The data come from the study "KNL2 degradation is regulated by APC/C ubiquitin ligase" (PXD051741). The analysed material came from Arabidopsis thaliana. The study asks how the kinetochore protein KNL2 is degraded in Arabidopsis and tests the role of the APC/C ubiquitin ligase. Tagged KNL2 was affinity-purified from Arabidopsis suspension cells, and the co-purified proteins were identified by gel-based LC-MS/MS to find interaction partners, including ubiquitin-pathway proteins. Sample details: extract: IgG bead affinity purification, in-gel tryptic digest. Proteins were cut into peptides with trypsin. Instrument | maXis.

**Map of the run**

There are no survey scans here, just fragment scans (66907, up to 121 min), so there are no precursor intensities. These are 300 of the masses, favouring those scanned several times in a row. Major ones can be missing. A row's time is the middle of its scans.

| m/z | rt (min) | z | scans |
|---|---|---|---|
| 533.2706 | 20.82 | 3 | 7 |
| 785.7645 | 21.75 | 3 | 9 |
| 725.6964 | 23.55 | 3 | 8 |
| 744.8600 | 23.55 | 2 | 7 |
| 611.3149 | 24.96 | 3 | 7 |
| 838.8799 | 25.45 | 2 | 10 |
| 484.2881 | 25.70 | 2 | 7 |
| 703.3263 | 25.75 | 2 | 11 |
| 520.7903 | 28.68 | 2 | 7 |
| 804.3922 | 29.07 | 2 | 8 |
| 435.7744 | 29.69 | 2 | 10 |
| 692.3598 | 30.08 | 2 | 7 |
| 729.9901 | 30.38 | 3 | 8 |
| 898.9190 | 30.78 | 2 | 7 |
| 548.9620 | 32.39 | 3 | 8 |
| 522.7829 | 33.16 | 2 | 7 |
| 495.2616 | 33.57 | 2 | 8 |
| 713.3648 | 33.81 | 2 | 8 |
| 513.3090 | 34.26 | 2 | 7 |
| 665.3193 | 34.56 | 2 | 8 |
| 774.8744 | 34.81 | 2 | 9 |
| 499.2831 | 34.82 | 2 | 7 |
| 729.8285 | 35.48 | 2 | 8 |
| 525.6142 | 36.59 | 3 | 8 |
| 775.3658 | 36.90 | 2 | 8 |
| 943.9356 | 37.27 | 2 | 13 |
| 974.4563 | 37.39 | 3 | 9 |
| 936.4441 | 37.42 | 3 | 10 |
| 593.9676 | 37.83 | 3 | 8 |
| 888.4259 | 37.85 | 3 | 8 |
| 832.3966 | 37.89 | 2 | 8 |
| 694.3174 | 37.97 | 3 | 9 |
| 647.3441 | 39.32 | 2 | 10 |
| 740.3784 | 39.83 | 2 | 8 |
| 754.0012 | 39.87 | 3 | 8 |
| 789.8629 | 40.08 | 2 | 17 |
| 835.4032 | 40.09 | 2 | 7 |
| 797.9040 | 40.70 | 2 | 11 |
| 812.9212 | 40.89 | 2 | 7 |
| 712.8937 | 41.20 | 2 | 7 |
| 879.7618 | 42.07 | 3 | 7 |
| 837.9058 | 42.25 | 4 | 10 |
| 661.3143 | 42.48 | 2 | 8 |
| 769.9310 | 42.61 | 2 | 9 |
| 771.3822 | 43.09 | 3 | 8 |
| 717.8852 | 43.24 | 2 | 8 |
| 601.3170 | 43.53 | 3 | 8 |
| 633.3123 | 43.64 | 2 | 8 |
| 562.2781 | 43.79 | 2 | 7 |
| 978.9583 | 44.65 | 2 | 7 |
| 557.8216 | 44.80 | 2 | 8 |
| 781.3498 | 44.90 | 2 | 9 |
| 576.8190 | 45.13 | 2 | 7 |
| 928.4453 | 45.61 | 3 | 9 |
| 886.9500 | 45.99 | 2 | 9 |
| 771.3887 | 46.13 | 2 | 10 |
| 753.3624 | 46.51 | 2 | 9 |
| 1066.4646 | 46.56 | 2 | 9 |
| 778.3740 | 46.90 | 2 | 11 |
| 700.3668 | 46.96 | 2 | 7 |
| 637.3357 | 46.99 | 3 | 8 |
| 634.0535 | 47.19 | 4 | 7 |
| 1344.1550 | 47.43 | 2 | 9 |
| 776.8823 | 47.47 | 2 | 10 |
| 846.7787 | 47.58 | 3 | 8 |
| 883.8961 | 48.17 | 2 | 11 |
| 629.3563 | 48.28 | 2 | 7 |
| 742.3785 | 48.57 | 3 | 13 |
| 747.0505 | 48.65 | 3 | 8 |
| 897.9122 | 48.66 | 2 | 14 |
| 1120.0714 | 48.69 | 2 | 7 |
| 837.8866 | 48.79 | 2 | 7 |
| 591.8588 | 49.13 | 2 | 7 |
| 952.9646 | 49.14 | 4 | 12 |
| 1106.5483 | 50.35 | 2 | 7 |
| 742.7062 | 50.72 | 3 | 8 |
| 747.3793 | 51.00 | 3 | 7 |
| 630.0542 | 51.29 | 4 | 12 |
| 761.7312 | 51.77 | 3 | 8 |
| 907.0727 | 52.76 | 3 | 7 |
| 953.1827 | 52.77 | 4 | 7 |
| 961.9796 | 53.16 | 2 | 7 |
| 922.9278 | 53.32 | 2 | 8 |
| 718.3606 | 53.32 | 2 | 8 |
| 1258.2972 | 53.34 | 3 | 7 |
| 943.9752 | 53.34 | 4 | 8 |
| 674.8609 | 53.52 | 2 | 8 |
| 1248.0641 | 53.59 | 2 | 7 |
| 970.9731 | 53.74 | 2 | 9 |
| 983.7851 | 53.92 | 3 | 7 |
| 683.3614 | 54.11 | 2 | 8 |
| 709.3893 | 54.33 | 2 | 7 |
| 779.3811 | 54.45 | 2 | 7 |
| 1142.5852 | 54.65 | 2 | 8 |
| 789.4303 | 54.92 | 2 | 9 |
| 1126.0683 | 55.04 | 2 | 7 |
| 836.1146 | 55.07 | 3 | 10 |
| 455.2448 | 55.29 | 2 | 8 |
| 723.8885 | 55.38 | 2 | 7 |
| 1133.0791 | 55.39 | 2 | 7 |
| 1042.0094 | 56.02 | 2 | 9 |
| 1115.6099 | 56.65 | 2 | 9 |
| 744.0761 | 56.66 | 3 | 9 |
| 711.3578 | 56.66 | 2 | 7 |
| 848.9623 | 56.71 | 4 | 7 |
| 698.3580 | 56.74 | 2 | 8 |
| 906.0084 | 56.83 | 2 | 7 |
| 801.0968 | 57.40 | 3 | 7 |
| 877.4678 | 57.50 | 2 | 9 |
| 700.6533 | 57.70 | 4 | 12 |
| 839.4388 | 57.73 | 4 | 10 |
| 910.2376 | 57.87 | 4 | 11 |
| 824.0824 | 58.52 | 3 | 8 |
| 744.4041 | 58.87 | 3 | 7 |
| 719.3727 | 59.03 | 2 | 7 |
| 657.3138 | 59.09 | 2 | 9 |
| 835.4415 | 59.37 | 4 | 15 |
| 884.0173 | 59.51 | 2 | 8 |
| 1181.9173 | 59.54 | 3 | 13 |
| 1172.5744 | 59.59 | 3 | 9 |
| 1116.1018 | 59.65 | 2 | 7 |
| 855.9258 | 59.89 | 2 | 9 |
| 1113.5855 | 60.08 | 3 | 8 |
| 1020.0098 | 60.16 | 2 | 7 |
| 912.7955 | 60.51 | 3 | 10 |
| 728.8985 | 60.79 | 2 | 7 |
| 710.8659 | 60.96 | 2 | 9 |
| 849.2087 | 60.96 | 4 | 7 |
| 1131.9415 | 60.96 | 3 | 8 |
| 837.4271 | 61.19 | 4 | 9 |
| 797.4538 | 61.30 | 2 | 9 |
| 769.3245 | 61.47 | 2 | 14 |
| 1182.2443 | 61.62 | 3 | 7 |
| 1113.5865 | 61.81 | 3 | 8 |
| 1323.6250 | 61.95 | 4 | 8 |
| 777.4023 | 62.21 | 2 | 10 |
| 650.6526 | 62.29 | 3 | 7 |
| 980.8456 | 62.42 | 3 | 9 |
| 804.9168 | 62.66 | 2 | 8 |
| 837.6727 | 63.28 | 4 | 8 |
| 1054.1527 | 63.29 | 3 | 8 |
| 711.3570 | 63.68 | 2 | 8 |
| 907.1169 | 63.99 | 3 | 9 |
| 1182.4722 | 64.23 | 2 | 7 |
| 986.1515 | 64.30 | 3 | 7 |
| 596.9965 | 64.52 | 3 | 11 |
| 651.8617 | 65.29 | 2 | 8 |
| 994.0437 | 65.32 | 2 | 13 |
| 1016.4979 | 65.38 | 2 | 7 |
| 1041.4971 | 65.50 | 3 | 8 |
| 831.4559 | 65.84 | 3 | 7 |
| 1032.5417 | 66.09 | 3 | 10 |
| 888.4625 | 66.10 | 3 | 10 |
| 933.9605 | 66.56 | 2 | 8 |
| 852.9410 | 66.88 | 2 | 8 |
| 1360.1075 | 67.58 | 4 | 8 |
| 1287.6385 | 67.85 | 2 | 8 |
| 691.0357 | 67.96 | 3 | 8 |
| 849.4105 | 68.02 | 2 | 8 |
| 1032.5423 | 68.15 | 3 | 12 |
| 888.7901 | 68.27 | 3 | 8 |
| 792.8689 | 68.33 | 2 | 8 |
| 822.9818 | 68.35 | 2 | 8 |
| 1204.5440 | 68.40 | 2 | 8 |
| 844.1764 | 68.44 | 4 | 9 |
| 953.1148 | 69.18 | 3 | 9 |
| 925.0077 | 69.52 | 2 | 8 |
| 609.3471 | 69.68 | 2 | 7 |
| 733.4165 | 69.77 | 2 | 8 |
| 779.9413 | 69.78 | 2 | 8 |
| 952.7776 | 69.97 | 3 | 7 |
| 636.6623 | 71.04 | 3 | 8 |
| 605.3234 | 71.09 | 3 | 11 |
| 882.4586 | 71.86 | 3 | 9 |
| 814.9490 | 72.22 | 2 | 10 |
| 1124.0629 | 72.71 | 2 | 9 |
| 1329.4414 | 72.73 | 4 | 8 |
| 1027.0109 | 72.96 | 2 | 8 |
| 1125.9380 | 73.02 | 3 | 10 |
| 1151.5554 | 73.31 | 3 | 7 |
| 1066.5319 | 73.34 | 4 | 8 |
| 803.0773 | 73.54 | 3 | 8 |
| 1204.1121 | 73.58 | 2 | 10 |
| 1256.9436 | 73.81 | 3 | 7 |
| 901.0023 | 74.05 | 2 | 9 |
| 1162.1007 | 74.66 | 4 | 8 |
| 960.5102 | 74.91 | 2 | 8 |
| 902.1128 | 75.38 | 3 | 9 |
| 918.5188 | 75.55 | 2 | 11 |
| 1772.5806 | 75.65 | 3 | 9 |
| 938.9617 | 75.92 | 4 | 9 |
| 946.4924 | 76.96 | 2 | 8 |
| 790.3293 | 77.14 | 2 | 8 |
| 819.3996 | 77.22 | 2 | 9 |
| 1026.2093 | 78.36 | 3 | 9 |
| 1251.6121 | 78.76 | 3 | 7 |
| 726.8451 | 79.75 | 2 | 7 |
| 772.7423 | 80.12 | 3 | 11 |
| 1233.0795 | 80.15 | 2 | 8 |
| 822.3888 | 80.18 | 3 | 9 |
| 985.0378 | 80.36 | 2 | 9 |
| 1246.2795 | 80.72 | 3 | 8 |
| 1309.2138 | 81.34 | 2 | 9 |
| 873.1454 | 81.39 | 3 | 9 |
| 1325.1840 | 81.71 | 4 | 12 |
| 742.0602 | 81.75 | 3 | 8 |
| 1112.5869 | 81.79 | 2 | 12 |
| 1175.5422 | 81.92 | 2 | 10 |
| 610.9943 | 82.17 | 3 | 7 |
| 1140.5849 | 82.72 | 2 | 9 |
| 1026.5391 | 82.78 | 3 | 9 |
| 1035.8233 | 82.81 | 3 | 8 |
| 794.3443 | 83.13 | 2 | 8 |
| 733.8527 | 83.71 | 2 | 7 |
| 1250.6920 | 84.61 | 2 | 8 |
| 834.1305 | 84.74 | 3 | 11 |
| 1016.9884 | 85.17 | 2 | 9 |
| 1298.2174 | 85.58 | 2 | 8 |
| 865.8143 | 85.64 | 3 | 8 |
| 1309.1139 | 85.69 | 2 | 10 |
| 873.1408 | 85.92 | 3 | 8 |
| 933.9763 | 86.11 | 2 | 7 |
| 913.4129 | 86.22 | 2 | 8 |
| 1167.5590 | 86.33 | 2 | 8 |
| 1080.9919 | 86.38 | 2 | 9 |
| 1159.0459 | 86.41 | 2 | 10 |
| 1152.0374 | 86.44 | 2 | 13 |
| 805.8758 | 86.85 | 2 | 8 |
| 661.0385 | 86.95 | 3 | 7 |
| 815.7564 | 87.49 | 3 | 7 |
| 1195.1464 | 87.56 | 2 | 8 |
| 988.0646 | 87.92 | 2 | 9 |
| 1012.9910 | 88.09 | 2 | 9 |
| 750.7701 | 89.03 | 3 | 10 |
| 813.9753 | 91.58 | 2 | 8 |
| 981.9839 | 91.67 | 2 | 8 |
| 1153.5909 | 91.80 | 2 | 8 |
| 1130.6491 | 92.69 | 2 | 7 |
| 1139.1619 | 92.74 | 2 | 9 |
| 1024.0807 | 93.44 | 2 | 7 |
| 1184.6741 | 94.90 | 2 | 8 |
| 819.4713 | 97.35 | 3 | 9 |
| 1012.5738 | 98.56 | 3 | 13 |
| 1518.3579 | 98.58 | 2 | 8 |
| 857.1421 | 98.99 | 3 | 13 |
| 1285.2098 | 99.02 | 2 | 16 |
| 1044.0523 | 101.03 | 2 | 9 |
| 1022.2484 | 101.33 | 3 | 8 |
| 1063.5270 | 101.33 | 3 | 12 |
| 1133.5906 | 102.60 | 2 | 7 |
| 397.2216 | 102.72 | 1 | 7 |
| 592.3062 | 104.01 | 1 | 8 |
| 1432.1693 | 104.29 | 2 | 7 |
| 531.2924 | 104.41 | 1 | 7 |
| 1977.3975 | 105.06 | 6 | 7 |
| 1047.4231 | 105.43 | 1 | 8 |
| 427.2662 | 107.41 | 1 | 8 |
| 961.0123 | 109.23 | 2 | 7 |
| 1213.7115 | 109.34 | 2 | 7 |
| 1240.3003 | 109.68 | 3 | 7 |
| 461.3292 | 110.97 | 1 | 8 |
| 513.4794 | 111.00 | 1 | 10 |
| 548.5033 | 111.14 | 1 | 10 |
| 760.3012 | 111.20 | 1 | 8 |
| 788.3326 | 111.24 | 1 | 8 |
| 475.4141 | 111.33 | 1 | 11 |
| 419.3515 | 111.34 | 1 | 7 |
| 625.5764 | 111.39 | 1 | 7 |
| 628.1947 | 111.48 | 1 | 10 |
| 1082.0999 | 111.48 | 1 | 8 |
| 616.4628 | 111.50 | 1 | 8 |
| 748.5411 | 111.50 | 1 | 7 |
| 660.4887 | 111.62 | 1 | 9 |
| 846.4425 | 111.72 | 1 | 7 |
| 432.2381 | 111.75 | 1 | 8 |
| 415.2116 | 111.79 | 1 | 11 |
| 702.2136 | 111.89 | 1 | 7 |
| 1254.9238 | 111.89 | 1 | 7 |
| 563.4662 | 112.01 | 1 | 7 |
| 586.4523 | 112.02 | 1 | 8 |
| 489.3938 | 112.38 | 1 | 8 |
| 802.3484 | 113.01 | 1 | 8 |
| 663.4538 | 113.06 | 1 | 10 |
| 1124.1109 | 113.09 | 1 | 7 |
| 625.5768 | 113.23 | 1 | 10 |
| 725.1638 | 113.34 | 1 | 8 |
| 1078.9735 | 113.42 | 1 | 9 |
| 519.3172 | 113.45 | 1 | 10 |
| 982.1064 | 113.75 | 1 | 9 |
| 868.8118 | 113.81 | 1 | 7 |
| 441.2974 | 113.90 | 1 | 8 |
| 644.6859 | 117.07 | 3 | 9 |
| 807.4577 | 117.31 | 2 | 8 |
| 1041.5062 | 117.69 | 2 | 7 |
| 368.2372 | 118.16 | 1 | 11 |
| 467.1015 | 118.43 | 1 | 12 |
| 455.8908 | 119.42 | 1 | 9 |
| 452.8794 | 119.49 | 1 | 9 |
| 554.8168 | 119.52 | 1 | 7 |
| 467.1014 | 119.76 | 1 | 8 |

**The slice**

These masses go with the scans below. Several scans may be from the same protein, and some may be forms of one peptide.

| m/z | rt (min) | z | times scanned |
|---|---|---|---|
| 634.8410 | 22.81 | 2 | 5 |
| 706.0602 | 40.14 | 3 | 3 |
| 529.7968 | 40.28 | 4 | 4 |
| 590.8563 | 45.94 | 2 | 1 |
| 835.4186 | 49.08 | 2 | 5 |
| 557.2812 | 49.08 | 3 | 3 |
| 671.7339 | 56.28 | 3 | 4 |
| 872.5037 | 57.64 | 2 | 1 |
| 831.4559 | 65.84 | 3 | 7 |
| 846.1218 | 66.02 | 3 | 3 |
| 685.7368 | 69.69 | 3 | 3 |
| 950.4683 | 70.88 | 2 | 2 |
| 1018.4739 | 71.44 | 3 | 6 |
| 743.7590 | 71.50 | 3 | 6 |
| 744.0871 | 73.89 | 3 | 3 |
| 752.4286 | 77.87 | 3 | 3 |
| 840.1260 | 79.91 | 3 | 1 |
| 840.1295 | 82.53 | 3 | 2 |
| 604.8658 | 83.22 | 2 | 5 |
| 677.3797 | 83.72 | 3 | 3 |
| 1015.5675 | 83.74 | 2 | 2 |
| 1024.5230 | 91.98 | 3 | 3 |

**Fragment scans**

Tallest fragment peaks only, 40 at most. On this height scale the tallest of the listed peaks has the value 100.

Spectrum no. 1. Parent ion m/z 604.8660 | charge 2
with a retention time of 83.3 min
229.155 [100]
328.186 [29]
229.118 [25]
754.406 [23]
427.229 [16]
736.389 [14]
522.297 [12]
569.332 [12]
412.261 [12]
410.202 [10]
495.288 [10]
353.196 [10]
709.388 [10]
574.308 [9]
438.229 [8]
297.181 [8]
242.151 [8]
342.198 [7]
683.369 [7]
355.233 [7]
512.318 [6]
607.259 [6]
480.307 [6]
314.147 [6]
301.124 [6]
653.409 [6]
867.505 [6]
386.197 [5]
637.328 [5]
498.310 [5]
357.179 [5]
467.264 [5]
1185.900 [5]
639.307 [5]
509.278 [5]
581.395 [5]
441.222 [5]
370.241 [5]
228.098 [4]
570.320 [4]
Top hit: DLVLGQGALIPL, high, 99%
Protein: Importin subunit alpha-2 (IMPA2, F4JL11)
Marked peaks: 229.118 [b2], 229.155 [y2], 242.151 [internal GAL], 314.147 [internal GQGA], 328.186 [b3], 355.233 [internal GALI], 683.369 [b7], 736.389 [b8-H2O], 754.406 [b8], 867.505 [b9]

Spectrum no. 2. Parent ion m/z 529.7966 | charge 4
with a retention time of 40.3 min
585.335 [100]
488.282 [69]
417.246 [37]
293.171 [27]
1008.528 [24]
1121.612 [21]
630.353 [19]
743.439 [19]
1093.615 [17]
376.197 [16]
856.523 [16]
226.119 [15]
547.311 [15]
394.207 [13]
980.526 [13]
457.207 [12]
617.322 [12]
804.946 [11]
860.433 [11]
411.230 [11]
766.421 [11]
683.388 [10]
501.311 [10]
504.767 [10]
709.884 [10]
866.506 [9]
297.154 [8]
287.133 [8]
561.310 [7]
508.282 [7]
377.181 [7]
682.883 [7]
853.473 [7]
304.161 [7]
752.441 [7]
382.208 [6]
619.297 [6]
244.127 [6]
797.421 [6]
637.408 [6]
Top hit: GKPQPPFDQVRPALPALER, high, 99%
Protein: Importin subunit alpha-2 (IMPA2, F4JL11)
Marked peaks: 226.119 [internal PQ], 287.133 [y2-NH3], 293.171 [y5^2+], 304.161 [y2], 394.207 [b4-NH3], 411.230 [b4], 417.246 [y3], 457.207 [internal PPFD], 488.282 [y4], 508.282 [b5], 585.335 [y5], 617.322 [b11-NH3^2+], 682.883 [y12^2+], 683.388 [y12^2+ iso1], 709.884 [b13^2+], 766.421 [b14^2+], 804.946 [y14^2+], 853.473 [y15^2+], 866.506 [y8]

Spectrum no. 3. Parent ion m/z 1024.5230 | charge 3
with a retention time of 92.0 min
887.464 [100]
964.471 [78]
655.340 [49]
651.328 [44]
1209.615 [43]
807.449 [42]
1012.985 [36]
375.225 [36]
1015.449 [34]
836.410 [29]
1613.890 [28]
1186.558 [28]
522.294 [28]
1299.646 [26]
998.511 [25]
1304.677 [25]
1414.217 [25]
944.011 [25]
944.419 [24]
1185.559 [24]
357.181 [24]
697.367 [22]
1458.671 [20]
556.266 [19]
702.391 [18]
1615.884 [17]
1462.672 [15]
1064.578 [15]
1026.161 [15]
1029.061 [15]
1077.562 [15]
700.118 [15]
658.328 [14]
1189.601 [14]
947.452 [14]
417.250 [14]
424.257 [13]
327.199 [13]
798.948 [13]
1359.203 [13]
Top hit: DQIQAVC(+57.02)EAGLIC(+57.02)PLVNLLQNAEFDIK, high, 99%
Protein: Importin subunit alpha-2 (IMPA2, F4JL11)
Marked peaks: 357.181 [b3], 375.225 [y3], 424.257 [internal PLVN], 522.294 [y4], 556.266 [b5], 651.328 [y5], 655.340 [b6], 702.391 [y12^2+], 798.948 [y14-NH3^2+], 807.449 [y14^2+], 836.410 [y7], 887.464 [y15^2+], 944.011 [y16^2+], 944.419 [b8], 947.452 [y8-NH3], 964.471 [y8], 1015.449 [b9], 1029.061 [y18^2+], 1064.578 [y19^2+], 1077.562 [y9], 1185.559 [b11], 1186.558 [b11 iso1], 1304.677 [y11], 1458.671 [b13], 1613.890 [y14]

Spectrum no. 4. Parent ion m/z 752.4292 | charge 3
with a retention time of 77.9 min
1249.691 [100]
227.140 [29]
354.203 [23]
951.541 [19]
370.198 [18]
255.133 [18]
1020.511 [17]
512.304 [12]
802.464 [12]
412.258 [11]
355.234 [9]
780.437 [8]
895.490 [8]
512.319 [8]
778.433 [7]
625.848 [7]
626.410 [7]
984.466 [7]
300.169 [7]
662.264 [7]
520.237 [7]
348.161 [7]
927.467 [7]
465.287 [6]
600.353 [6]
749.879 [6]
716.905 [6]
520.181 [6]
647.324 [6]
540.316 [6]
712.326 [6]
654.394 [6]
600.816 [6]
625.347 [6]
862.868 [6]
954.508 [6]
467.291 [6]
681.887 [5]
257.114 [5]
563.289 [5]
Top hit: (+26.02)-DLVLGQGALIPLLSQLNEHAK, very low, 35% / other, medium, 65%
Protein: Importin subunit alpha-2 (IMPA2, F4JL11), if the peptide is right
Marked peaks: 227.140 [a2], 255.133 [b2], 354.203 [b3], 355.234 [internal GALI], 467.291 [b4], 625.347 [y11^2+], 625.848 [y11^2+ iso1], 681.887 [y12^2+], 780.437 [b8], 802.464 [y15^2+], 951.541 [y18^2+], 1249.691 [y11]

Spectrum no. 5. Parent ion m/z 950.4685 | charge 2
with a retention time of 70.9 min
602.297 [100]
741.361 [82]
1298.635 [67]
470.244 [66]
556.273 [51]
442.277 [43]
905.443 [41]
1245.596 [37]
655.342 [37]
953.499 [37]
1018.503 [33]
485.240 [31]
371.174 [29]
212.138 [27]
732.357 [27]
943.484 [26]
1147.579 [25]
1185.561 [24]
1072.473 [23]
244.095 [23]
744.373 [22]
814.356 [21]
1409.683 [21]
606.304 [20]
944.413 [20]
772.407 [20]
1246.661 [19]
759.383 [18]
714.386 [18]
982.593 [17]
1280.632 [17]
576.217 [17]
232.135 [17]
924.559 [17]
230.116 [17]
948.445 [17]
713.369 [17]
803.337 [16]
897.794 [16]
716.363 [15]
Compared with scan 3, the neutral mass is about 1171.62 Da lighter. The peaks in common include that scan's b5, b6, b8 and b11.
Top hit: DQIQAVC(+57.02)EAGLIC(+57.02)PLVN, high, 99%
Protein: Importin subunit alpha-2 (IMPA2, F4JL11)
Marked peaks: 244.095 [b2], 371.174 [internal IC(+57.02)P], 470.244 [internal C(+57.02)PLV], 485.240 [b4], 556.273 [b5], 602.297 [y5], 655.342 [b6], 944.413 [b8], 1072.473 [b10], 1185.561 [b11], 1245.596 [y11], 1280.632 [b12-H2O], 1298.635 [b12]

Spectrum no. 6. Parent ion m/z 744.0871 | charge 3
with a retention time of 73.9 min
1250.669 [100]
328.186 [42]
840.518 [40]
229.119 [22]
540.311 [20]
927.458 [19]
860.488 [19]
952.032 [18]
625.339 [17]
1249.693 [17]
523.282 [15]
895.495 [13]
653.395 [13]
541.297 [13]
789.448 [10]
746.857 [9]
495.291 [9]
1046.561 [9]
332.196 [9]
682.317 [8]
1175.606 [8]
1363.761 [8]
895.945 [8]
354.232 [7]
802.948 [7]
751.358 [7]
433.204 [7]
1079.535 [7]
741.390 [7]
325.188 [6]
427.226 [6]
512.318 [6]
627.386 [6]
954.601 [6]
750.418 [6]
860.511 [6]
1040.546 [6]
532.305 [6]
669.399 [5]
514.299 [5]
Against scan 1, the neutral mass is about 1021.52 Da heavier. Shared peaks include that scan's b2 and b3. Moved by the same mass: scan 1's y2 to 1250.669 (y11 here).
Top hit: DLVLGQGALIPLLSQLN(+0.98)EHAK, medium, 75% / DLVLGQGALIPLLSQ(+0.98)LNEHAK, very low, 15%
The peaks do not settle the modification site.
Protein: Importin subunit alpha-2 (IMPA2, F4JL11)
Marked peaks (top candidate): 229.119 [b2], 328.186 [b3], 802.948 [y15^2+], 895.495 [y17^2+], 927.458 [y8], 952.032 [y18^2+], 1040.546 [y9], 1250.669 [y11], 1363.761 [y12]

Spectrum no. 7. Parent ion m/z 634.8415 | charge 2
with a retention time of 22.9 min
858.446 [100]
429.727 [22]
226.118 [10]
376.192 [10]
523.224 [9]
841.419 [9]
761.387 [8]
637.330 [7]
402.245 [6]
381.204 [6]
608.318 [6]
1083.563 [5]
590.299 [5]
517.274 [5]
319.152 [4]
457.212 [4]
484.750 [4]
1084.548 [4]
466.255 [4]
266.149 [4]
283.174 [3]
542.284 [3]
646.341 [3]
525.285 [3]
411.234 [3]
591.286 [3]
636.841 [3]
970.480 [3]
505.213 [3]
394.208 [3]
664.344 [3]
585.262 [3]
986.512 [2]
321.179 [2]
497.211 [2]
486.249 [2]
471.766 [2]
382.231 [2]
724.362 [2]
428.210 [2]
Against scan 2, this peptide measures about 847.49 Da lighter. Recurring here: scan 2's b4. Shifted by that mass, divided by the ion's charge: scan 2's y14^2+ to 381.204 (y6^2+ here), y15^2+ to 429.727 (y7^2+ here).
Top hit: GKPQPPFDQVR, high, 99%
Protein: Importin subunit alpha-2 (IMPA2, F4JL11)
Marked peaks: 226.118 [internal PQ], 266.149 [b3-NH3], 283.174 [b3], 381.204 [y6^2+], 394.208 [b4-NH3], 402.245 [y3], 411.234 [b4], 429.727 [y7^2+], 457.212 [internal PPFD], 484.750 [y8-H2O^2+], 517.274 [y4], 542.284 [y9^2+], 585.262 [internal PPFDQ], 646.341 [y5-H2O], 664.344 [y5], 761.387 [y6], 841.419 [y7-NH3], 858.446 [y7], 986.512 [y8], 1083.563 [y9]

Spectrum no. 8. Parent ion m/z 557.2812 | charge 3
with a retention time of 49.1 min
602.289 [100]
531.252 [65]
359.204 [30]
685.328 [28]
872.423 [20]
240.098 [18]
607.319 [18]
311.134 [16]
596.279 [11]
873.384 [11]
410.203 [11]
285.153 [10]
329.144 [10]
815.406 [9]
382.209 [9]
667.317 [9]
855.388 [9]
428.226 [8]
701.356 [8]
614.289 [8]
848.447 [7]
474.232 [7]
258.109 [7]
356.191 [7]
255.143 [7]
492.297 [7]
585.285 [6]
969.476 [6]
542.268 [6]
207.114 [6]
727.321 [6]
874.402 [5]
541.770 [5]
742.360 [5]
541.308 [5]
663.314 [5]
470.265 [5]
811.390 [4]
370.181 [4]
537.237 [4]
Top hit: EQAVWALGNVAGDSPR, high, 99%
Protein: Importin subunit alpha-2 (IMPA2, F4JL11) (or a close relative)
Marked peaks: 240.098 [b2-H2O], 255.143 [y2-NH3], 258.109 [b2], 285.153 [internal LGN], 311.134 [b3-H2O], 329.144 [b3], 356.191 [internal ALGN], 359.204 [y3], 410.203 [b4-H2O], 428.226 [internal AVWA], 474.232 [y4], 531.252 [y5], 596.279 [b5-H2O], 602.289 [y6], 614.289 [b5], 667.317 [b6-H2O], 685.328 [b6], 701.356 [y7], 815.406 [y8], 855.388 [y9-NH3], 872.423 [y9], 969.476 [b9]

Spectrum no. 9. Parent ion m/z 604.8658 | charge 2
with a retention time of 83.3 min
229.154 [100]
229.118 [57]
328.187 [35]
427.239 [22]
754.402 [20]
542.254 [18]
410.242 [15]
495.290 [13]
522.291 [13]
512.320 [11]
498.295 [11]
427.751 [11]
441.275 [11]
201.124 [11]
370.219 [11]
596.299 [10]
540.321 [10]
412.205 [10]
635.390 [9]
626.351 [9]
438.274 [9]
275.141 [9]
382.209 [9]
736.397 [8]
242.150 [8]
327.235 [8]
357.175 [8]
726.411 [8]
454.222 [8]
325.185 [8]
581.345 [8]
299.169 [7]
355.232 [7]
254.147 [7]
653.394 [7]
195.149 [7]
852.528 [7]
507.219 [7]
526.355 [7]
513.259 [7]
The same precursor as scan 1 and at about the same time. Recurring here: scan 1's b2, b3, b8 and y2.
Top hit: DLVLGQGALIPL, high, 99%
Protein: Importin subunit alpha-2 (IMPA2, F4JL11)
Marked peaks: 201.124 [a2], 229.118 [b2], 229.154 [y2], 242.150 [internal GAL], 299.169 [internal LGQ], 328.187 [b3], 355.232 [internal GALI], 441.275 [b4], 498.295 [b5], 526.355 [y5], 626.351 [b6], 726.411 [a8], 736.397 [b8-H2O], 754.402 [b8]

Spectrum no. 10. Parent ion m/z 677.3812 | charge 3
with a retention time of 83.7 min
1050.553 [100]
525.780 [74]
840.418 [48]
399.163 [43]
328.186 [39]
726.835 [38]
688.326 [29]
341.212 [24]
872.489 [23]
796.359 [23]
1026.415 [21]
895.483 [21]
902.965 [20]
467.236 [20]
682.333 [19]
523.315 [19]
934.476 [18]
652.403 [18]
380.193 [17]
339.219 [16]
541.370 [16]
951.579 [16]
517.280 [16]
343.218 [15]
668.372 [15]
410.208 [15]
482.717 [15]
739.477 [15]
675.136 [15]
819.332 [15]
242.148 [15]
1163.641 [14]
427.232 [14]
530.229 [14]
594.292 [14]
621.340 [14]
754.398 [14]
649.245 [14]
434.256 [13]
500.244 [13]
Top hit: DLVLGQGALIPLLSQLNEH, fairly high, 90%
Protein: Importin subunit alpha-2 (IMPA2, F4JL11)
Marked peaks: 242.148 [internal GAL], 328.186 [b3], 399.163 [y3], 525.780 [y9^2+], 652.403 [internal PLLSQL], 840.418 [y7], 1050.553 [y9], 1163.641 [y10]

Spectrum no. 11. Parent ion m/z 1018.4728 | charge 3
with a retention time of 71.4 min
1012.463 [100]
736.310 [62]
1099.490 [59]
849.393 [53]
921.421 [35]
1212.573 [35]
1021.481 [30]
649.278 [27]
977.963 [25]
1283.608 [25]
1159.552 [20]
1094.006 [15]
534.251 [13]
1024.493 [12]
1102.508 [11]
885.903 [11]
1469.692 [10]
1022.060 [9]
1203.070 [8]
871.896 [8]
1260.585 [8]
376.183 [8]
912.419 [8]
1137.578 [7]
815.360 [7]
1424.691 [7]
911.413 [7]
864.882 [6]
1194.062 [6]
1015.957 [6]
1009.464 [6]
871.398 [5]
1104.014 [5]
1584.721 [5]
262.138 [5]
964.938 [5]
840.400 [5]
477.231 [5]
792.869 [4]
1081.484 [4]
Top hit: LIHSTDEEVLTDAC(+57.02)WALSYLSDGTNDK, high, 99%
Protein: Importin subunit alpha-2 (IMPA2, F4JL11)
Marked peaks: 262.138 [y2], 376.183 [y3], 477.231 [y4], 534.251 [y5], 649.278 [y6], 736.310 [y7], 792.869 [b14^2+], 815.360 [y14^2+], 849.393 [y8], 885.903 [b15^2+], 912.419 [b16-H2O^2+], 921.421 [b16^2+], 977.963 [b17^2+], 1012.463 [y9], 1021.481 [b18^2+], 1024.493 [b9], 1081.484 [y10-H2O], 1094.006 [b19-H2O^2+], 1099.490 [y10], 1137.578 [b10], 1159.552 [b20^2+], 1203.070 [b21^2+], 1212.573 [y11], 1260.585 [b22^2+], 1283.608 [y12], 1424.691 [b13], 1469.692 [y13], 1584.721 [b14]

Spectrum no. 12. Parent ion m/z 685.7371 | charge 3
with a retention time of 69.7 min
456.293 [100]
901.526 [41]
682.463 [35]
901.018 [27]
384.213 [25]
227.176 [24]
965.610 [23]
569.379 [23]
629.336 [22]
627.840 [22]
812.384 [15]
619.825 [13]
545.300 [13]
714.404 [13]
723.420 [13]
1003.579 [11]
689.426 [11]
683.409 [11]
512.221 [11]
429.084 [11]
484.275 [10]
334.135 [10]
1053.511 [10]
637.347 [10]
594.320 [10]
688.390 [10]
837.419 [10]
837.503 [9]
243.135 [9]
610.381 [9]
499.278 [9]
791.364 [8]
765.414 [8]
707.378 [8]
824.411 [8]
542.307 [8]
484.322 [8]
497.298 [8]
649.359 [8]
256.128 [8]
Top hit: (+42.01)-LVELLQHQSPSVLIPALR, fairly high, 85% / other, very low, 15%
Protein: Importin subunit alpha-2 (IMPA2, F4JL11)
Marked peaks: 227.176 [a2], 243.135 [internal EL], 384.213 [b3], 456.293 [y4], 484.275 [internal ELLQ], 497.298 [b4], 569.379 [y5], 594.320 [b10^2+], 610.381 [b5], 629.336 [b11-NH3^2+], 682.463 [y6], 714.404 [y13-H2O^2+], 723.420 [y13^2+], 901.018 [y16^2+], 901.526 [y16^2+ iso1], 965.610 [y9]

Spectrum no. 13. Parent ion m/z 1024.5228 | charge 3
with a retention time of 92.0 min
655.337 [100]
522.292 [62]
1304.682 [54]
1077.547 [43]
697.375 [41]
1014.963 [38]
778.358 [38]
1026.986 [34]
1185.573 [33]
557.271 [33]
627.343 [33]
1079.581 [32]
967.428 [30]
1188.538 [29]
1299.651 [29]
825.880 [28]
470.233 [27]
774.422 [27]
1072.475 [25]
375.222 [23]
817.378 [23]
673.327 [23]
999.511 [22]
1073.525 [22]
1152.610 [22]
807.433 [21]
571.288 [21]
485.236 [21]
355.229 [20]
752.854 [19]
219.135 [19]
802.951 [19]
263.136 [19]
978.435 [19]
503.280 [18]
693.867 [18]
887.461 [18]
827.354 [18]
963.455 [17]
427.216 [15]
Same precursor as scan 3 and at about the same time. Recurring here: that scan's b6, b11, y3, y4, y9, y11, y14^2+ and y15^2+.
Top hit: DQIQAVC(+57.02)EAGLIC(+57.02)PLVNLLQNAEFDIK, fairly high, 90%
Protein: Importin subunit alpha-2 (IMPA2, F4JL11)
Marked peaks: 375.222 [y3], 485.236 [b4], 522.292 [y4], 627.343 [a6], 655.337 [b6], 693.867 [y12-NH3^2+], 807.433 [y14^2+], 887.461 [y15^2+], 1072.475 [b10], 1077.547 [y9], 1185.573 [b11], 1304.682 [y11]

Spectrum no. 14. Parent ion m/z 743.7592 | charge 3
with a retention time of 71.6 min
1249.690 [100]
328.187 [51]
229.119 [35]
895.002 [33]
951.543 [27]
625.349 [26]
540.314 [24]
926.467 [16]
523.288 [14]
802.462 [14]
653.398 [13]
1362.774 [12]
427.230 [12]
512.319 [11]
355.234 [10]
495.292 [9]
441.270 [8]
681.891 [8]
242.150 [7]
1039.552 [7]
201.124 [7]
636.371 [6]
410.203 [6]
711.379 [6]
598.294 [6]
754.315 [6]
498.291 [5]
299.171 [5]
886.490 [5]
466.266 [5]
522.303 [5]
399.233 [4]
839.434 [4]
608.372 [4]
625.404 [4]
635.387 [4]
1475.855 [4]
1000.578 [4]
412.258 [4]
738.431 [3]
Against scan 10, the neutral mass is about 199.13 Da heavier. The peaks in common include scan 10's b3. Moved by the same mass, divided by the ion's charge: scan 10's y3 to 598.294 (y5 here), y7 to 1039.552 (y9 here), y9 to 1249.690 (y11 here), y9^2+ to 625.349 (y11^2+ here), y10 to 1362.774 (y12 here).
Top hit: DLVLGQGALIPLLSQLNEHAK, high, 99%
Protein: Importin subunit alpha-2 (IMPA2, F4JL11)
Marked peaks: 201.124 [a2], 229.119 [b2], 242.150 [internal QL], 299.171 [internal LGQ], 328.187 [b3], 355.234 [internal GALI], 441.270 [b4], 498.291 [b5], 598.294 [y5], 625.349 [y11^2+], 681.891 [y12^2+], 711.379 [y6], 738.431 [y13^2+], 802.462 [y15^2+], 839.434 [y7], 886.490 [y17-NH3^2+], 895.002 [y17^2+], 926.467 [y8], 951.543 [y18^2+], 1039.552 [y9], 1249.690 [y11], 1362.774 [y12], 1475.855 [y13]

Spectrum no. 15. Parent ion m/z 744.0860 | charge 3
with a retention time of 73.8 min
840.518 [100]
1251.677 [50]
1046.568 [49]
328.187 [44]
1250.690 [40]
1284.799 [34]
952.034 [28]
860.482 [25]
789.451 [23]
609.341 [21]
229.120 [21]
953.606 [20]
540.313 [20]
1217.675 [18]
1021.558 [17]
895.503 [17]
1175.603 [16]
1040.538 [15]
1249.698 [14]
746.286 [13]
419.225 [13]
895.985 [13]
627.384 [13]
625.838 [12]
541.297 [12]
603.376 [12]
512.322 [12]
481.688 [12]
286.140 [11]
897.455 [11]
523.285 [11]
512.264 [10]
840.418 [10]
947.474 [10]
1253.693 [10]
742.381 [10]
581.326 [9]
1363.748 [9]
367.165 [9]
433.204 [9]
Compared with scan 14, the neutral mass is about 0.98 Da heavier. Shared peaks include that scan's b2 and b3. Moved by the same mass, divided by the ion's charge: that scan's y7 to 840.418, y9 to 1040.538, y11 to 1250.690, y11^2+ to 625.838, y12 to 1363.748.
Top hit: DLVLGQGALIPLLSQLN(+0.98)EHAK, medium, 70% / DLVLGQGALIPLLSQ(+0.98)LNEHAK, very low, 15% / other, very low, 15%
The peaks do not settle the modification site.
Protein: Importin subunit alpha-2 (IMPA2, F4JL11)
Marked peaks (top candidate): 229.120 [b2], 328.187 [b3], 512.264 [y9-NH3^2+], 625.838 [y11^2+], 840.418 [y7], 895.503 [y17^2+], 952.034 [y18^2+], 1040.538 [y9], 1250.690 [y11], 1363.748 [y12]

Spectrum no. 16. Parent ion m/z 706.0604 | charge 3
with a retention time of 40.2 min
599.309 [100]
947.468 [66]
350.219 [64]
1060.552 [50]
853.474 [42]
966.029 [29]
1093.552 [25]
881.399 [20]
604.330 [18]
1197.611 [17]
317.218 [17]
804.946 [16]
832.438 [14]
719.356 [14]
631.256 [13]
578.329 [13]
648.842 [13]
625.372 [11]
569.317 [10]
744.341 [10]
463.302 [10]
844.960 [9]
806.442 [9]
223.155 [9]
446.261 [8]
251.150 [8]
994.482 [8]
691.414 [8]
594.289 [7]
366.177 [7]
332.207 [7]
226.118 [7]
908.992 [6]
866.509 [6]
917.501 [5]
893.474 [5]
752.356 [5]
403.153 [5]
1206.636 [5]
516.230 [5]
Same neutral mass as scan 2, at another charge and at about the same time. The peaks in common include that scan's y8, y14^2+ and y15^2+.
Top hit: GKPQPPFDQVRPALPALER, fairly high, 90%
Protein: Importin subunit alpha-2 (IMPA2, F4JL11)
Marked peaks: 625.372 [y11^2+], 804.946 [y14^2+], 806.442 [b15-NH3^2+], 844.960 [y15-NH3^2+], 853.474 [y15^2+], 866.509 [y8], 908.992 [y16-NH3^2+], 917.501 [y16^2+], 966.029 [y17^2+]
Probably mixed in: IVHIDIDSAEIGK (2+), giving 317.218 [y3], 350.219 [b3], 446.261 [y4], 463.302 [b4], 578.329 [b5], 604.330 [y6], 691.414 [b6], 719.356 [y7], 832.438 [y8], 893.474 [b8], 947.468 [y9], 1060.552 [y10], 1093.552 [b10], 1197.611 [y11], 1206.636 [b11]

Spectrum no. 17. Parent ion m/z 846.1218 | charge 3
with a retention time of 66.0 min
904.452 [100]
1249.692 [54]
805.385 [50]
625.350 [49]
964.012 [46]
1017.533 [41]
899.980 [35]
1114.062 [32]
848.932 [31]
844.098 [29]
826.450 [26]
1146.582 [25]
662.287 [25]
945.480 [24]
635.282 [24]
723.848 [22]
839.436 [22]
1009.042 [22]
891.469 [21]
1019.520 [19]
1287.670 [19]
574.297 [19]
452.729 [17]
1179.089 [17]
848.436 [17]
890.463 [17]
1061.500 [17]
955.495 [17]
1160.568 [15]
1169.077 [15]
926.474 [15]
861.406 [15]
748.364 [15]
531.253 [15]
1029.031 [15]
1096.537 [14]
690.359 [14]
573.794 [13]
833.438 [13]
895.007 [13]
Top hit: C(+47.98)RDLVLGQGALIPLLSQLNEHAK, very low, 35% / other, medium, 65%
Protein: Importin subunit alpha-2 (IMPA2, F4JL11), if the peptide is right
Marked peaks: 531.253 [b10^2+], 625.350 [y11^2+], 635.282 [b5], 748.364 [b6], 805.385 [b7], 839.436 [y7], 895.007 [y17^2+], 926.474 [y8], 1061.500 [b10], 1249.692 [y11], 1287.670 [b12]

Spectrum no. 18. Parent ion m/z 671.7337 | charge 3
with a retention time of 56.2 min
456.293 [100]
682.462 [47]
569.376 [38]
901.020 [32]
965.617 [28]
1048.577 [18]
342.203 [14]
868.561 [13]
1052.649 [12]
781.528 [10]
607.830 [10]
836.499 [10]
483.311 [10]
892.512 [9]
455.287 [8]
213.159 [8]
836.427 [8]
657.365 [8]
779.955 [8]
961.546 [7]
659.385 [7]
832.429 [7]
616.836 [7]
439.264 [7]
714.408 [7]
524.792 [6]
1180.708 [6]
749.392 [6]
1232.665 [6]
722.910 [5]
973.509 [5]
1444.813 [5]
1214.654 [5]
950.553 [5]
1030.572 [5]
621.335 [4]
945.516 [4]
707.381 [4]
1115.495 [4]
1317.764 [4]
Against scan 12, the neutral mass is about 42.01 Da lighter. The peaks in common include that scan's y4, y5, y6, y9 and y16^2+. Shifted by that mass: scan 12's b3 to 342.203, b4 to 455.287.
Top hit: LVELLQHQSPSVLIPALR, high, 99%
Protein: Importin subunit alpha-2 (IMPA2, F4JL11)
Marked peaks: 213.159 [b2], 342.203 [b3], 439.264 [y4-NH3], 455.287 [b4], 456.293 [y4], 483.311 [y9^2+], 524.792 [b9^2+], 569.376 [y5], 607.830 [b11-H2O^2+], 616.836 [b11^2+], 657.365 [b12-H2O^2+], 659.385 [y12^2+], 682.462 [y6], 722.910 [b13^2+], 779.955 [y14^2+], 781.528 [y7], 836.499 [y15^2+], 868.561 [y8], 892.512 [y16-NH3^2+], 901.020 [y16^2+], 950.553 [y17^2+], 961.546 [b8], 965.617 [y9], 1030.572 [b9-H2O], 1048.577 [b9], 1052.649 [y10], 1180.708 [y11], 1214.654 [b11-H2O], 1232.665 [b11], 1317.764 [y12], 1444.813 [b13]

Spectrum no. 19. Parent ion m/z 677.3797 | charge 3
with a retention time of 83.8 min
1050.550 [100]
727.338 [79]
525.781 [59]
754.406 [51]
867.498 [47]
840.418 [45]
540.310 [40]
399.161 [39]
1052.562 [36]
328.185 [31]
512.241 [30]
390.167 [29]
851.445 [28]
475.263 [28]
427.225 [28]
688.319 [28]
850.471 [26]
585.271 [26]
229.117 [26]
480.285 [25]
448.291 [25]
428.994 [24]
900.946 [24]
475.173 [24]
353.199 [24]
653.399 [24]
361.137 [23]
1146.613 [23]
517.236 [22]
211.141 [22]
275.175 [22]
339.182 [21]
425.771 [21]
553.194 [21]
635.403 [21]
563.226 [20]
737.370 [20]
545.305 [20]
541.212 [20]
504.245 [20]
The same precursor as scan 10 and at about the same time. Shared peaks include that scan's b3, y3, y7, y9 and y9^2+.
Top hit: DLVLGQGALIPLLSQLNEH, high, 99%
Protein: Importin subunit alpha-2 (IMPA2, F4JL11)
Marked peaks: 211.141 [internal IP], 229.117 [b2], 328.185 [b3], 399.161 [y3], 480.285 [b5-H2O], 512.241 [y4], 525.781 [y9^2+], 727.338 [y6], 737.370 [b8-NH3], 754.406 [b8], 840.418 [y7], 850.471 [b9-NH3], 867.498 [b9], 1050.550 [y9], 1146.613 [y10-NH3]

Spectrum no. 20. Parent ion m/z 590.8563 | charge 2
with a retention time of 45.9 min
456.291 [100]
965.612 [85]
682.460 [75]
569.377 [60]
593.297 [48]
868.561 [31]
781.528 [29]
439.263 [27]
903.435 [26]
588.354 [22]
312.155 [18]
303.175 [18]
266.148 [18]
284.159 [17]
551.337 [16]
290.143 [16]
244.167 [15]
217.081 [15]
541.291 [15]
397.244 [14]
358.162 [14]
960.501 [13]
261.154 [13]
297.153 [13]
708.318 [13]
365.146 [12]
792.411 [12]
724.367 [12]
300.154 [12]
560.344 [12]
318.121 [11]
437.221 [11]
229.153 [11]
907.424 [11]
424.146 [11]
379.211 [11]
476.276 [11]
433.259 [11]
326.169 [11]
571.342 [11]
Against scan 18, the neutral mass is about 832.48 Da lighter. Recurring here: that scan's y4, y5, y6, y7, y8 and y9.
Top hit: QSPSVLIPALR, high, 99%
Protein: Importin subunit alpha-2 (IMPA2, F4JL11)
Marked peaks: 266.148 [internal PSV-H2O], 284.159 [internal PSV], 397.244 [internal PSVL], 439.263 [y4-NH3], 456.291 [y4], 569.377 [y5], 682.460 [y6], 781.528 [y7], 868.561 [y8], 965.612 [y9]

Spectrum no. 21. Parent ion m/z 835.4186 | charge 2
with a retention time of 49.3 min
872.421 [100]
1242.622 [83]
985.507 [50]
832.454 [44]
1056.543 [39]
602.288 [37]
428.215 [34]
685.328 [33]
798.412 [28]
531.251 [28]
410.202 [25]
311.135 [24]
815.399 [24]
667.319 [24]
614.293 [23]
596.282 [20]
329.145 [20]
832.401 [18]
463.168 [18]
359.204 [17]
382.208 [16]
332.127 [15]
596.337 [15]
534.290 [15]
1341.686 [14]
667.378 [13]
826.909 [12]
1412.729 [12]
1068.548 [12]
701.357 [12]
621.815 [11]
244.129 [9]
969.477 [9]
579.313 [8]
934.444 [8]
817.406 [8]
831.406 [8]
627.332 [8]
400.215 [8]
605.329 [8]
Same neutral mass as scan 8, at another charge and at about the same time. The peaks in common include scan 8's b6, b9, y3, y5, y6, y7, y8 and y9.
Top hit: EQAVWALGNVAGDSPR, high, 99%
Protein: Importin subunit alpha-2 (IMPA2, F4JL11) (or a close relative)
Marked peaks: 311.135 [b3-H2O], 329.145 [b3], 359.204 [y3], 410.202 [b4-H2O], 428.215 [b4], 531.251 [y5], 596.282 [b5-H2O], 602.288 [y6], 614.293 [b5], 621.815 [y12^2+], 667.319 [b6-H2O], 685.328 [b6], 701.357 [y7], 798.412 [b7], 815.399 [y8], 826.909 [p-NH3^2+], 872.421 [y9], 969.477 [b9], 985.507 [y10], 1056.543 [y11], 1068.548 [b10], 1242.622 [y12], 1341.686 [y13], 1412.729 [y14]

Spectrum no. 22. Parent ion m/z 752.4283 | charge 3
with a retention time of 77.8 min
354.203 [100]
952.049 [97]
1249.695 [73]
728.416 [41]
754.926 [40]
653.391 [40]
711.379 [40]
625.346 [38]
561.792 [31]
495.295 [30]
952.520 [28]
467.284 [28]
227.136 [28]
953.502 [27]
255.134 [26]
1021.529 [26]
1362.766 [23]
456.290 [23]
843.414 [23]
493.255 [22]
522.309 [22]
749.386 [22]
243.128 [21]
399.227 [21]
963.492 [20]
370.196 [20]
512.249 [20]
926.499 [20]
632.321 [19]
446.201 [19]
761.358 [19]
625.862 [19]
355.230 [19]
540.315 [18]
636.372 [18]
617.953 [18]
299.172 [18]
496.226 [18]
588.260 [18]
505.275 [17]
Top hit: (+26.02)-DLVLGQGALIPLLSQLNEHAK, low, 40% / other, low, 60%
Protein: Importin subunit alpha-2 (IMPA2, F4JL11), if the peptide is right
Marked peaks: 227.136 [a2], 255.134 [b2], 299.172 [internal LGQ], 354.203 [b3], 467.284 [b4], 625.346 [y11^2+], 711.379 [y6], 1021.529 [y9-H2O], 1249.695 [y11], 1362.766 [y12]

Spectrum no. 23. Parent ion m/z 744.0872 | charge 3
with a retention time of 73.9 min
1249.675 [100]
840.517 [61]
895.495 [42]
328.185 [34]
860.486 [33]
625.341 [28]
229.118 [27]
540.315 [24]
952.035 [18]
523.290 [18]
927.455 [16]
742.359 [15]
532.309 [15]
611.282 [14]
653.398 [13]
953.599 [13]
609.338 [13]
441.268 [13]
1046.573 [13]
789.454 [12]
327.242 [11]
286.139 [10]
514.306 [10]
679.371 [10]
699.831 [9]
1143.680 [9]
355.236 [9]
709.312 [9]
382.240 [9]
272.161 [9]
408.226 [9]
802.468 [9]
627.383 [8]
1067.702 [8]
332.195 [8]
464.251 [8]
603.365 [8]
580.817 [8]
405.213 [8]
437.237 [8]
Relative to scan 14, this peptide measures about 0.98 Da heavier. Recurring here: scan 14's b2, b3, b4, y11, y11^2+ and y15^2+. Moved by the same mass, divided by the ion's charge: scan 14's y17^2+ to 895.495, y18^2+ to 952.035.
Top hit: DLVLGQ(+0.98)GALIPLLSQLNEHAK, fairly high, 85% / other, very low, 15%
Protein: Importin subunit alpha-2 (IMPA2, F4JL11)
Marked peaks: 229.118 [b2], 328.185 [b3], 441.268 [b4], 625.341 [y11^2+], 802.468 [y15^2+], 895.495 [y17^2+], 952.035 [y18^2+], 1249.675 [y11]

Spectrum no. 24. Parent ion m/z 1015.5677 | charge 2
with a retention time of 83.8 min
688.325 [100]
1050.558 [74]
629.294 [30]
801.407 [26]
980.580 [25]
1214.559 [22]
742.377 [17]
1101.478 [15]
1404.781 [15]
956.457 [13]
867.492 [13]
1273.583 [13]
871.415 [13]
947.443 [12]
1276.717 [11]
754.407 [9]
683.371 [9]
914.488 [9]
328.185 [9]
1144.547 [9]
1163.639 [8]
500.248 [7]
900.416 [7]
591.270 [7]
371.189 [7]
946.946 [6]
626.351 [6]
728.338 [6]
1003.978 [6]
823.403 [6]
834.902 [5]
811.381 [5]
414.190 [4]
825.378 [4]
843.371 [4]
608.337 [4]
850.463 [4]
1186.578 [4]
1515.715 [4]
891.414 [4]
The same neutral mass as scan 10, in a different charge state and at about the same time. The peaks in common include that scan's b3, y9 and y10.
Top hit: DLVLGQGALIPLLSQLNEH, fairly high, 90%
Protein: Importin subunit alpha-2 (IMPA2, F4JL11)
Marked peaks: 328.185 [b3], 608.337 [b6-H2O], 626.351 [b6], 683.371 [b7], 754.407 [b8], 850.463 [b9-NH3], 867.492 [b9], 980.580 [b10], 1050.558 [y9], 1163.639 [y10], 1276.717 [y11], 1404.781 [y13]

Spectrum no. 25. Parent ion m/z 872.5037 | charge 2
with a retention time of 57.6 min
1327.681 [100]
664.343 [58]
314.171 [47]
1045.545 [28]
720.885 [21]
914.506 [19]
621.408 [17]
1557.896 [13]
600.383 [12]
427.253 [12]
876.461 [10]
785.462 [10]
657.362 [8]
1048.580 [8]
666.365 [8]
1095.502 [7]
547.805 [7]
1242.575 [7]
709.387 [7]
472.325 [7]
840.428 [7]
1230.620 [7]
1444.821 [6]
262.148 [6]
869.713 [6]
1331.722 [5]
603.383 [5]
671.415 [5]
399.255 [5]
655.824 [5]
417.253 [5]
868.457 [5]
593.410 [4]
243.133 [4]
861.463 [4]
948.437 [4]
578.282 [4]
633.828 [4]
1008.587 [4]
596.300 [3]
Top hit: LVELLQHQSPSVLIPA, low, 40% / other, low, 60%
Protein: Importin subunit alpha-2 (IMPA2, F4JL11), if the peptide is right
Marked peaks: 657.362 [b12-H2O^2+], 666.365 [b12^2+], 1048.580 [b9], 1331.722 [b12], 1444.821 [b13], 1557.896 [b14]

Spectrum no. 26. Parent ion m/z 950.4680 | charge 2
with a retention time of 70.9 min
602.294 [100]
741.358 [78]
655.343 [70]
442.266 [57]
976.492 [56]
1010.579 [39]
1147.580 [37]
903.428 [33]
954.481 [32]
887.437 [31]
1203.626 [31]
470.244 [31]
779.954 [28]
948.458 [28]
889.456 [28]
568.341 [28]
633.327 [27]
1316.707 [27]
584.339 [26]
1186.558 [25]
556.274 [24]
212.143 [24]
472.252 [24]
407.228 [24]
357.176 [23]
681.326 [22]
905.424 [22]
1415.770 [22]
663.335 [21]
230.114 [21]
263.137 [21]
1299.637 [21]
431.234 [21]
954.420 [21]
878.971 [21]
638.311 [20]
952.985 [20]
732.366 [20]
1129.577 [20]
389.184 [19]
Same precursor as scan 5 and at about the same time. The peaks in common include that scan's b5, b6 and y5.
Top hit: DQIQAVC(+57.02)EAGLIC(+57.02)PLVN, fairly high, 85% / other, very low, 15%
Protein: Importin subunit alpha-2 (IMPA2, F4JL11)
Marked peaks: 357.176 [b3], 442.266 [y4], 470.244 [internal C(+57.02)PLV], 556.274 [b5], 602.294 [y5], 638.311 [b6-NH3], 655.343 [b6]

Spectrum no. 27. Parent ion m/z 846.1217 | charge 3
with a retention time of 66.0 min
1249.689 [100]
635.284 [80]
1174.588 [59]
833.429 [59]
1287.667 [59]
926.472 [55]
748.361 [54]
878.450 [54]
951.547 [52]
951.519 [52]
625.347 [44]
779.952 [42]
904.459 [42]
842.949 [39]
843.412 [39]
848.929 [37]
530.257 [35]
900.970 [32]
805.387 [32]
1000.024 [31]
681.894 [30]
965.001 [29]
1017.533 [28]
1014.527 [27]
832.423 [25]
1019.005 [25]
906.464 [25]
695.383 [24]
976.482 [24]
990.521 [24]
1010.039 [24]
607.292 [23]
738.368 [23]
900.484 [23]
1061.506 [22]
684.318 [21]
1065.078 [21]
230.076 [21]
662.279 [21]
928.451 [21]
Top hit: C(+47.98)RDLVLGQGALIPLLSQLNEHAK, very low, 35% / other, medium, 65%
Protein: Importin subunit alpha-2 (IMPA2, F4JL11), if the peptide is right
Marked peaks: 625.347 [y11^2+], 635.284 [b5], 681.894 [y12^2+], 748.361 [b6], 805.387 [b7], 926.472 [y8], 951.547 [y18^2+], 1061.506 [b10], 1174.588 [b11], 1249.689 [y11], 1287.667 [b12]

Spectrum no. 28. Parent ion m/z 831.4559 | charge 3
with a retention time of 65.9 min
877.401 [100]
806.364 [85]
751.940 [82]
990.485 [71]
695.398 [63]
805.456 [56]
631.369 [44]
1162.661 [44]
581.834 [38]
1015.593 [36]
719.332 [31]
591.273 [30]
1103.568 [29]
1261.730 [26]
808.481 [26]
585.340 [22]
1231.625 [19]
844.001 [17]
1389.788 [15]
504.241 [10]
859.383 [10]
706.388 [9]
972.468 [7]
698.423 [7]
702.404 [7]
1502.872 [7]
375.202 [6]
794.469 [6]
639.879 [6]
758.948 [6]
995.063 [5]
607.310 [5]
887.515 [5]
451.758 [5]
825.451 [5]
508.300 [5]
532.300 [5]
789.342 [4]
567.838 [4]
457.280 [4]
Top hit: VVIEHGAVPIFVQLLASQSDDVR, high, 99%
Protein: Importin subunit alpha-2 (IMPA2, F4JL11)
Marked peaks: 375.202 [internal FVQ], 451.758 [b9^2+], 457.280 [internal VPIF], 504.241 [y4], 508.300 [b10^2+], 581.834 [b11^2+], 585.340 [internal PIFVQ], 591.273 [y5], 607.310 [y11-H2O^2+], 631.369 [b12^2+], 695.398 [b13^2+], 698.423 [internal PIFVQL], 706.388 [b7], 719.332 [y6], 751.940 [b14^2+], 789.342 [y7-NH3], 805.456 [b8], 806.364 [y7], 808.481 [b15^2+], 825.451 [p-H2O^3+], 844.001 [b16^2+], 859.383 [y8-H2O], 877.401 [y8], 887.515 [b17^2+], 972.468 [y9-H2O], 990.485 [y9], 995.063 [b19^2+], 1015.593 [b10], 1103.568 [y10], 1162.661 [b11], 1231.625 [y11], 1261.730 [b12], 1389.788 [b13], 1502.872 [b14]

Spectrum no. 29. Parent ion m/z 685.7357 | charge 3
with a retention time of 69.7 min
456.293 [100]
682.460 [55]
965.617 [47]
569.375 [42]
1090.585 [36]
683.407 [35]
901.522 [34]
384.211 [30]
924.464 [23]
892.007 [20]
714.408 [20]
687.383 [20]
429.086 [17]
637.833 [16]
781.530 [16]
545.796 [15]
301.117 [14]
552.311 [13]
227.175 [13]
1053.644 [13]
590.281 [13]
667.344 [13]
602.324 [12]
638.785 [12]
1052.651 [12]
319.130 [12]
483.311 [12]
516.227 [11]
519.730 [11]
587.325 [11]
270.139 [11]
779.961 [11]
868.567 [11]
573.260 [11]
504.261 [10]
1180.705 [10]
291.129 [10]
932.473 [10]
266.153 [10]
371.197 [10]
Same precursor as scan 12 and at about the same time. Recurring here: scan 12's b3, y4, y5, y6 and y9.
Top hit: (+42.01)-LVELLQHQSPSVLIPALR, medium, 75% / other, very low, 25%
Protein: Importin subunit alpha-2 (IMPA2, F4JL11), if the peptide is right
Marked peaks: 227.175 [a2], 384.211 [b3], 456.293 [y4], 483.311 [y9^2+], 545.796 [b9^2+], 569.375 [y5], 637.833 [b11^2+], 682.460 [y6], 687.383 [b12^2+], 714.408 [y13-H2O^2+], 779.961 [y14^2+], 781.530 [y7], 868.567 [y8], 892.007 [y16-H2O^2+], 965.617 [y9], 1052.651 [y10], 1090.585 [b9], 1180.705 [y11]

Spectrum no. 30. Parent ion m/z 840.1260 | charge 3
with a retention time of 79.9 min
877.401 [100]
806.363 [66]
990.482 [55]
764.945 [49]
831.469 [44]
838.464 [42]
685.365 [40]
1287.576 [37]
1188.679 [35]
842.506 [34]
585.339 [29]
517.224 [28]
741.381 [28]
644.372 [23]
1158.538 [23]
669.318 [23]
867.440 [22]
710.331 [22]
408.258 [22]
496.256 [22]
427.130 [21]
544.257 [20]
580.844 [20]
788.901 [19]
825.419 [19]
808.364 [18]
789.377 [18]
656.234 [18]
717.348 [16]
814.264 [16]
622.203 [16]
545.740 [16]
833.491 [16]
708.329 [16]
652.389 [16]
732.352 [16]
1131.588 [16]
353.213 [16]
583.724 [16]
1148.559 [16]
Top hit: unassigned

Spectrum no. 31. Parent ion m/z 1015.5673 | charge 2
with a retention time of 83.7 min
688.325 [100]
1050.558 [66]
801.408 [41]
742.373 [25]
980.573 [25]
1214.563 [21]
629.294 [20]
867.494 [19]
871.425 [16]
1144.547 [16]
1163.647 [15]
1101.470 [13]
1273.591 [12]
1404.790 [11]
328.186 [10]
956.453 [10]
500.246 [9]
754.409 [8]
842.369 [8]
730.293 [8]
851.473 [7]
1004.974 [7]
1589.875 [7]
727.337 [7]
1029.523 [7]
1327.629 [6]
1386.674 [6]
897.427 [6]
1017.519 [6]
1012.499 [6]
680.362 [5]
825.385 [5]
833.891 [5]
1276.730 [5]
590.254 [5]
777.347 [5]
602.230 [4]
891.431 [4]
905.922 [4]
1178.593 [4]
Same precursor as scan 24 and at about the same time. The peaks in common include scan 24's b3, b8, b9, b10, y9, y10, y11 and y13.
Top hit: DLVLGQGALIPLLSQLNEH, fairly high, 90%
Protein: Importin subunit alpha-2 (IMPA2, F4JL11)
Marked peaks: 328.186 [b3], 727.337 [y6], 754.409 [b8], 867.494 [b9], 980.573 [b10], 1050.558 [y9], 1163.647 [y10], 1276.730 [y11], 1404.790 [y13], 1589.875 [y15]

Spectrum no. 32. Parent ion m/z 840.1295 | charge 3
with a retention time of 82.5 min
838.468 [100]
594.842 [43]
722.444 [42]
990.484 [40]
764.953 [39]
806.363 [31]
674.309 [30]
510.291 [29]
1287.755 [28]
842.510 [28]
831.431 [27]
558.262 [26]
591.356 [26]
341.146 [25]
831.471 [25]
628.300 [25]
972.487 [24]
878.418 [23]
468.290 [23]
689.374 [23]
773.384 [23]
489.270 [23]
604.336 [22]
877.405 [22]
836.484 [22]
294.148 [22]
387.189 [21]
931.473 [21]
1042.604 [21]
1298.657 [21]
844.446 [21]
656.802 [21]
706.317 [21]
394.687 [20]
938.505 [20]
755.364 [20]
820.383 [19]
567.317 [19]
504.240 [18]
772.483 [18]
Top hit: (+26.02)-VVIEHGAVPIFVQLLASQSDDVR, very low, 30% / other, medium, 70%
Protein: Importin subunit alpha-2 (IMPA2, F4JL11), if the peptide is right
Marked peaks: 394.687 [y7-H2O^2+], 504.240 [y4], 594.842 [b11^2+], 604.336 [b5], 764.953 [b14^2+], 806.363 [y7], 831.471 [b8], 844.446 [y15^2+], 877.405 [y8], 972.487 [y9-H2O], 990.484 [y9], 1287.755 [b12]

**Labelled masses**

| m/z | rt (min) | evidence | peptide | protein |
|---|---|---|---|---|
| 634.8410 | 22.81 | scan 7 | GKPQPPFDQVR | IMPA2 |
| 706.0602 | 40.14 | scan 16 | GKPQPPFDQVRPALPALER | IMPA2 |
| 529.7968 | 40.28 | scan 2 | GKPQPPFDQVRPALPALER | IMPA2 |
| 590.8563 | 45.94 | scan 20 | QSPSVLIPALR | IMPA2 |
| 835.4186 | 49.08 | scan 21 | EQAVWALGNVAGDSPR | IMPA2 (or a close relative) |
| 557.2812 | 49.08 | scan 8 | EQAVWALGNVAGDSPR | IMPA2 (or a close relative) |
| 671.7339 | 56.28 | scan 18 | LVELLQHQSPSVLIPALR | IMPA2 |
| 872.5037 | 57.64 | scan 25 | LVELLQHQSPSVLIPA (only a guess) | IMPA2, if the peptide is right |
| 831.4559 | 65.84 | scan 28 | VVIEHGAVPIFVQLLASQSDDVR | IMPA2 |
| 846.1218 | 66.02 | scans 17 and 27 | C(+47.98)RDLVLGQGALIPLLSQLNEHAK (only a guess) | IMPA2, if the peptide is right |
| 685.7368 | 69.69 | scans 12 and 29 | (+42.01)-LVELLQHQSPSVLIPALR | IMPA2 |
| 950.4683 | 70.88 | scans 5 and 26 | DQIQAVC(+57.02)EAGLIC(+57.02)PLVN | IMPA2 |
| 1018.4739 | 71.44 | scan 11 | LIHSTDEEVLTDAC(+57.02)WALSYLSDGTNDK | IMPA2 |
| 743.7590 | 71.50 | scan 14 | DLVLGQGALIPLLSQLNEHAK | IMPA2 |
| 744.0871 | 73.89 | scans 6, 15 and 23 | DLVLGQ(+0.98)GALIPLLSQLNEHAK | IMPA2 |
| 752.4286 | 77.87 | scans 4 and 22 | (+26.02)-DLVLGQGALIPLLSQLNEHAK (only a guess) | IMPA2, if the peptide is right |
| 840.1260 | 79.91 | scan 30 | unknown | - |
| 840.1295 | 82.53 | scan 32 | (+26.02)-VVIEHGAVPIFVQLLASQSDDVR (only a guess) | IMPA2, if the peptide is right |
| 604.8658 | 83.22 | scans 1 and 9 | DLVLGQGALIPL | IMPA2 |
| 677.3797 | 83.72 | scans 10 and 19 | DLVLGQGALIPLLSQLNEH | IMPA2 |
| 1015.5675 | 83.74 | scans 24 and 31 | DLVLGQGALIPLLSQLNEH | IMPA2 |
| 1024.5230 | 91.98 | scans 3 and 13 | DQIQAVC(+57.02)EAGLIC(+57.02)PLVNLLQNAEFDIK | IMPA2 |

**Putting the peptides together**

- Scans 1, 2, 3, 5, 6, 7, 8, 9, 10, 11, 12, 13, 14, 15, 16, 18, 19, 20, 21, 23, 24, 26, 28 and 31: 12 peptides of Importin subunit alpha-2 (IMPA2, F4JL11). These scans cover residues 158-196, 199-219, 236-281, 294-311 and 365-391 of its 535 residues. 1 of the peptides could also come from a close relative. Scans 4, 17, 22, 25, 27, 29 and 32 may belong here too.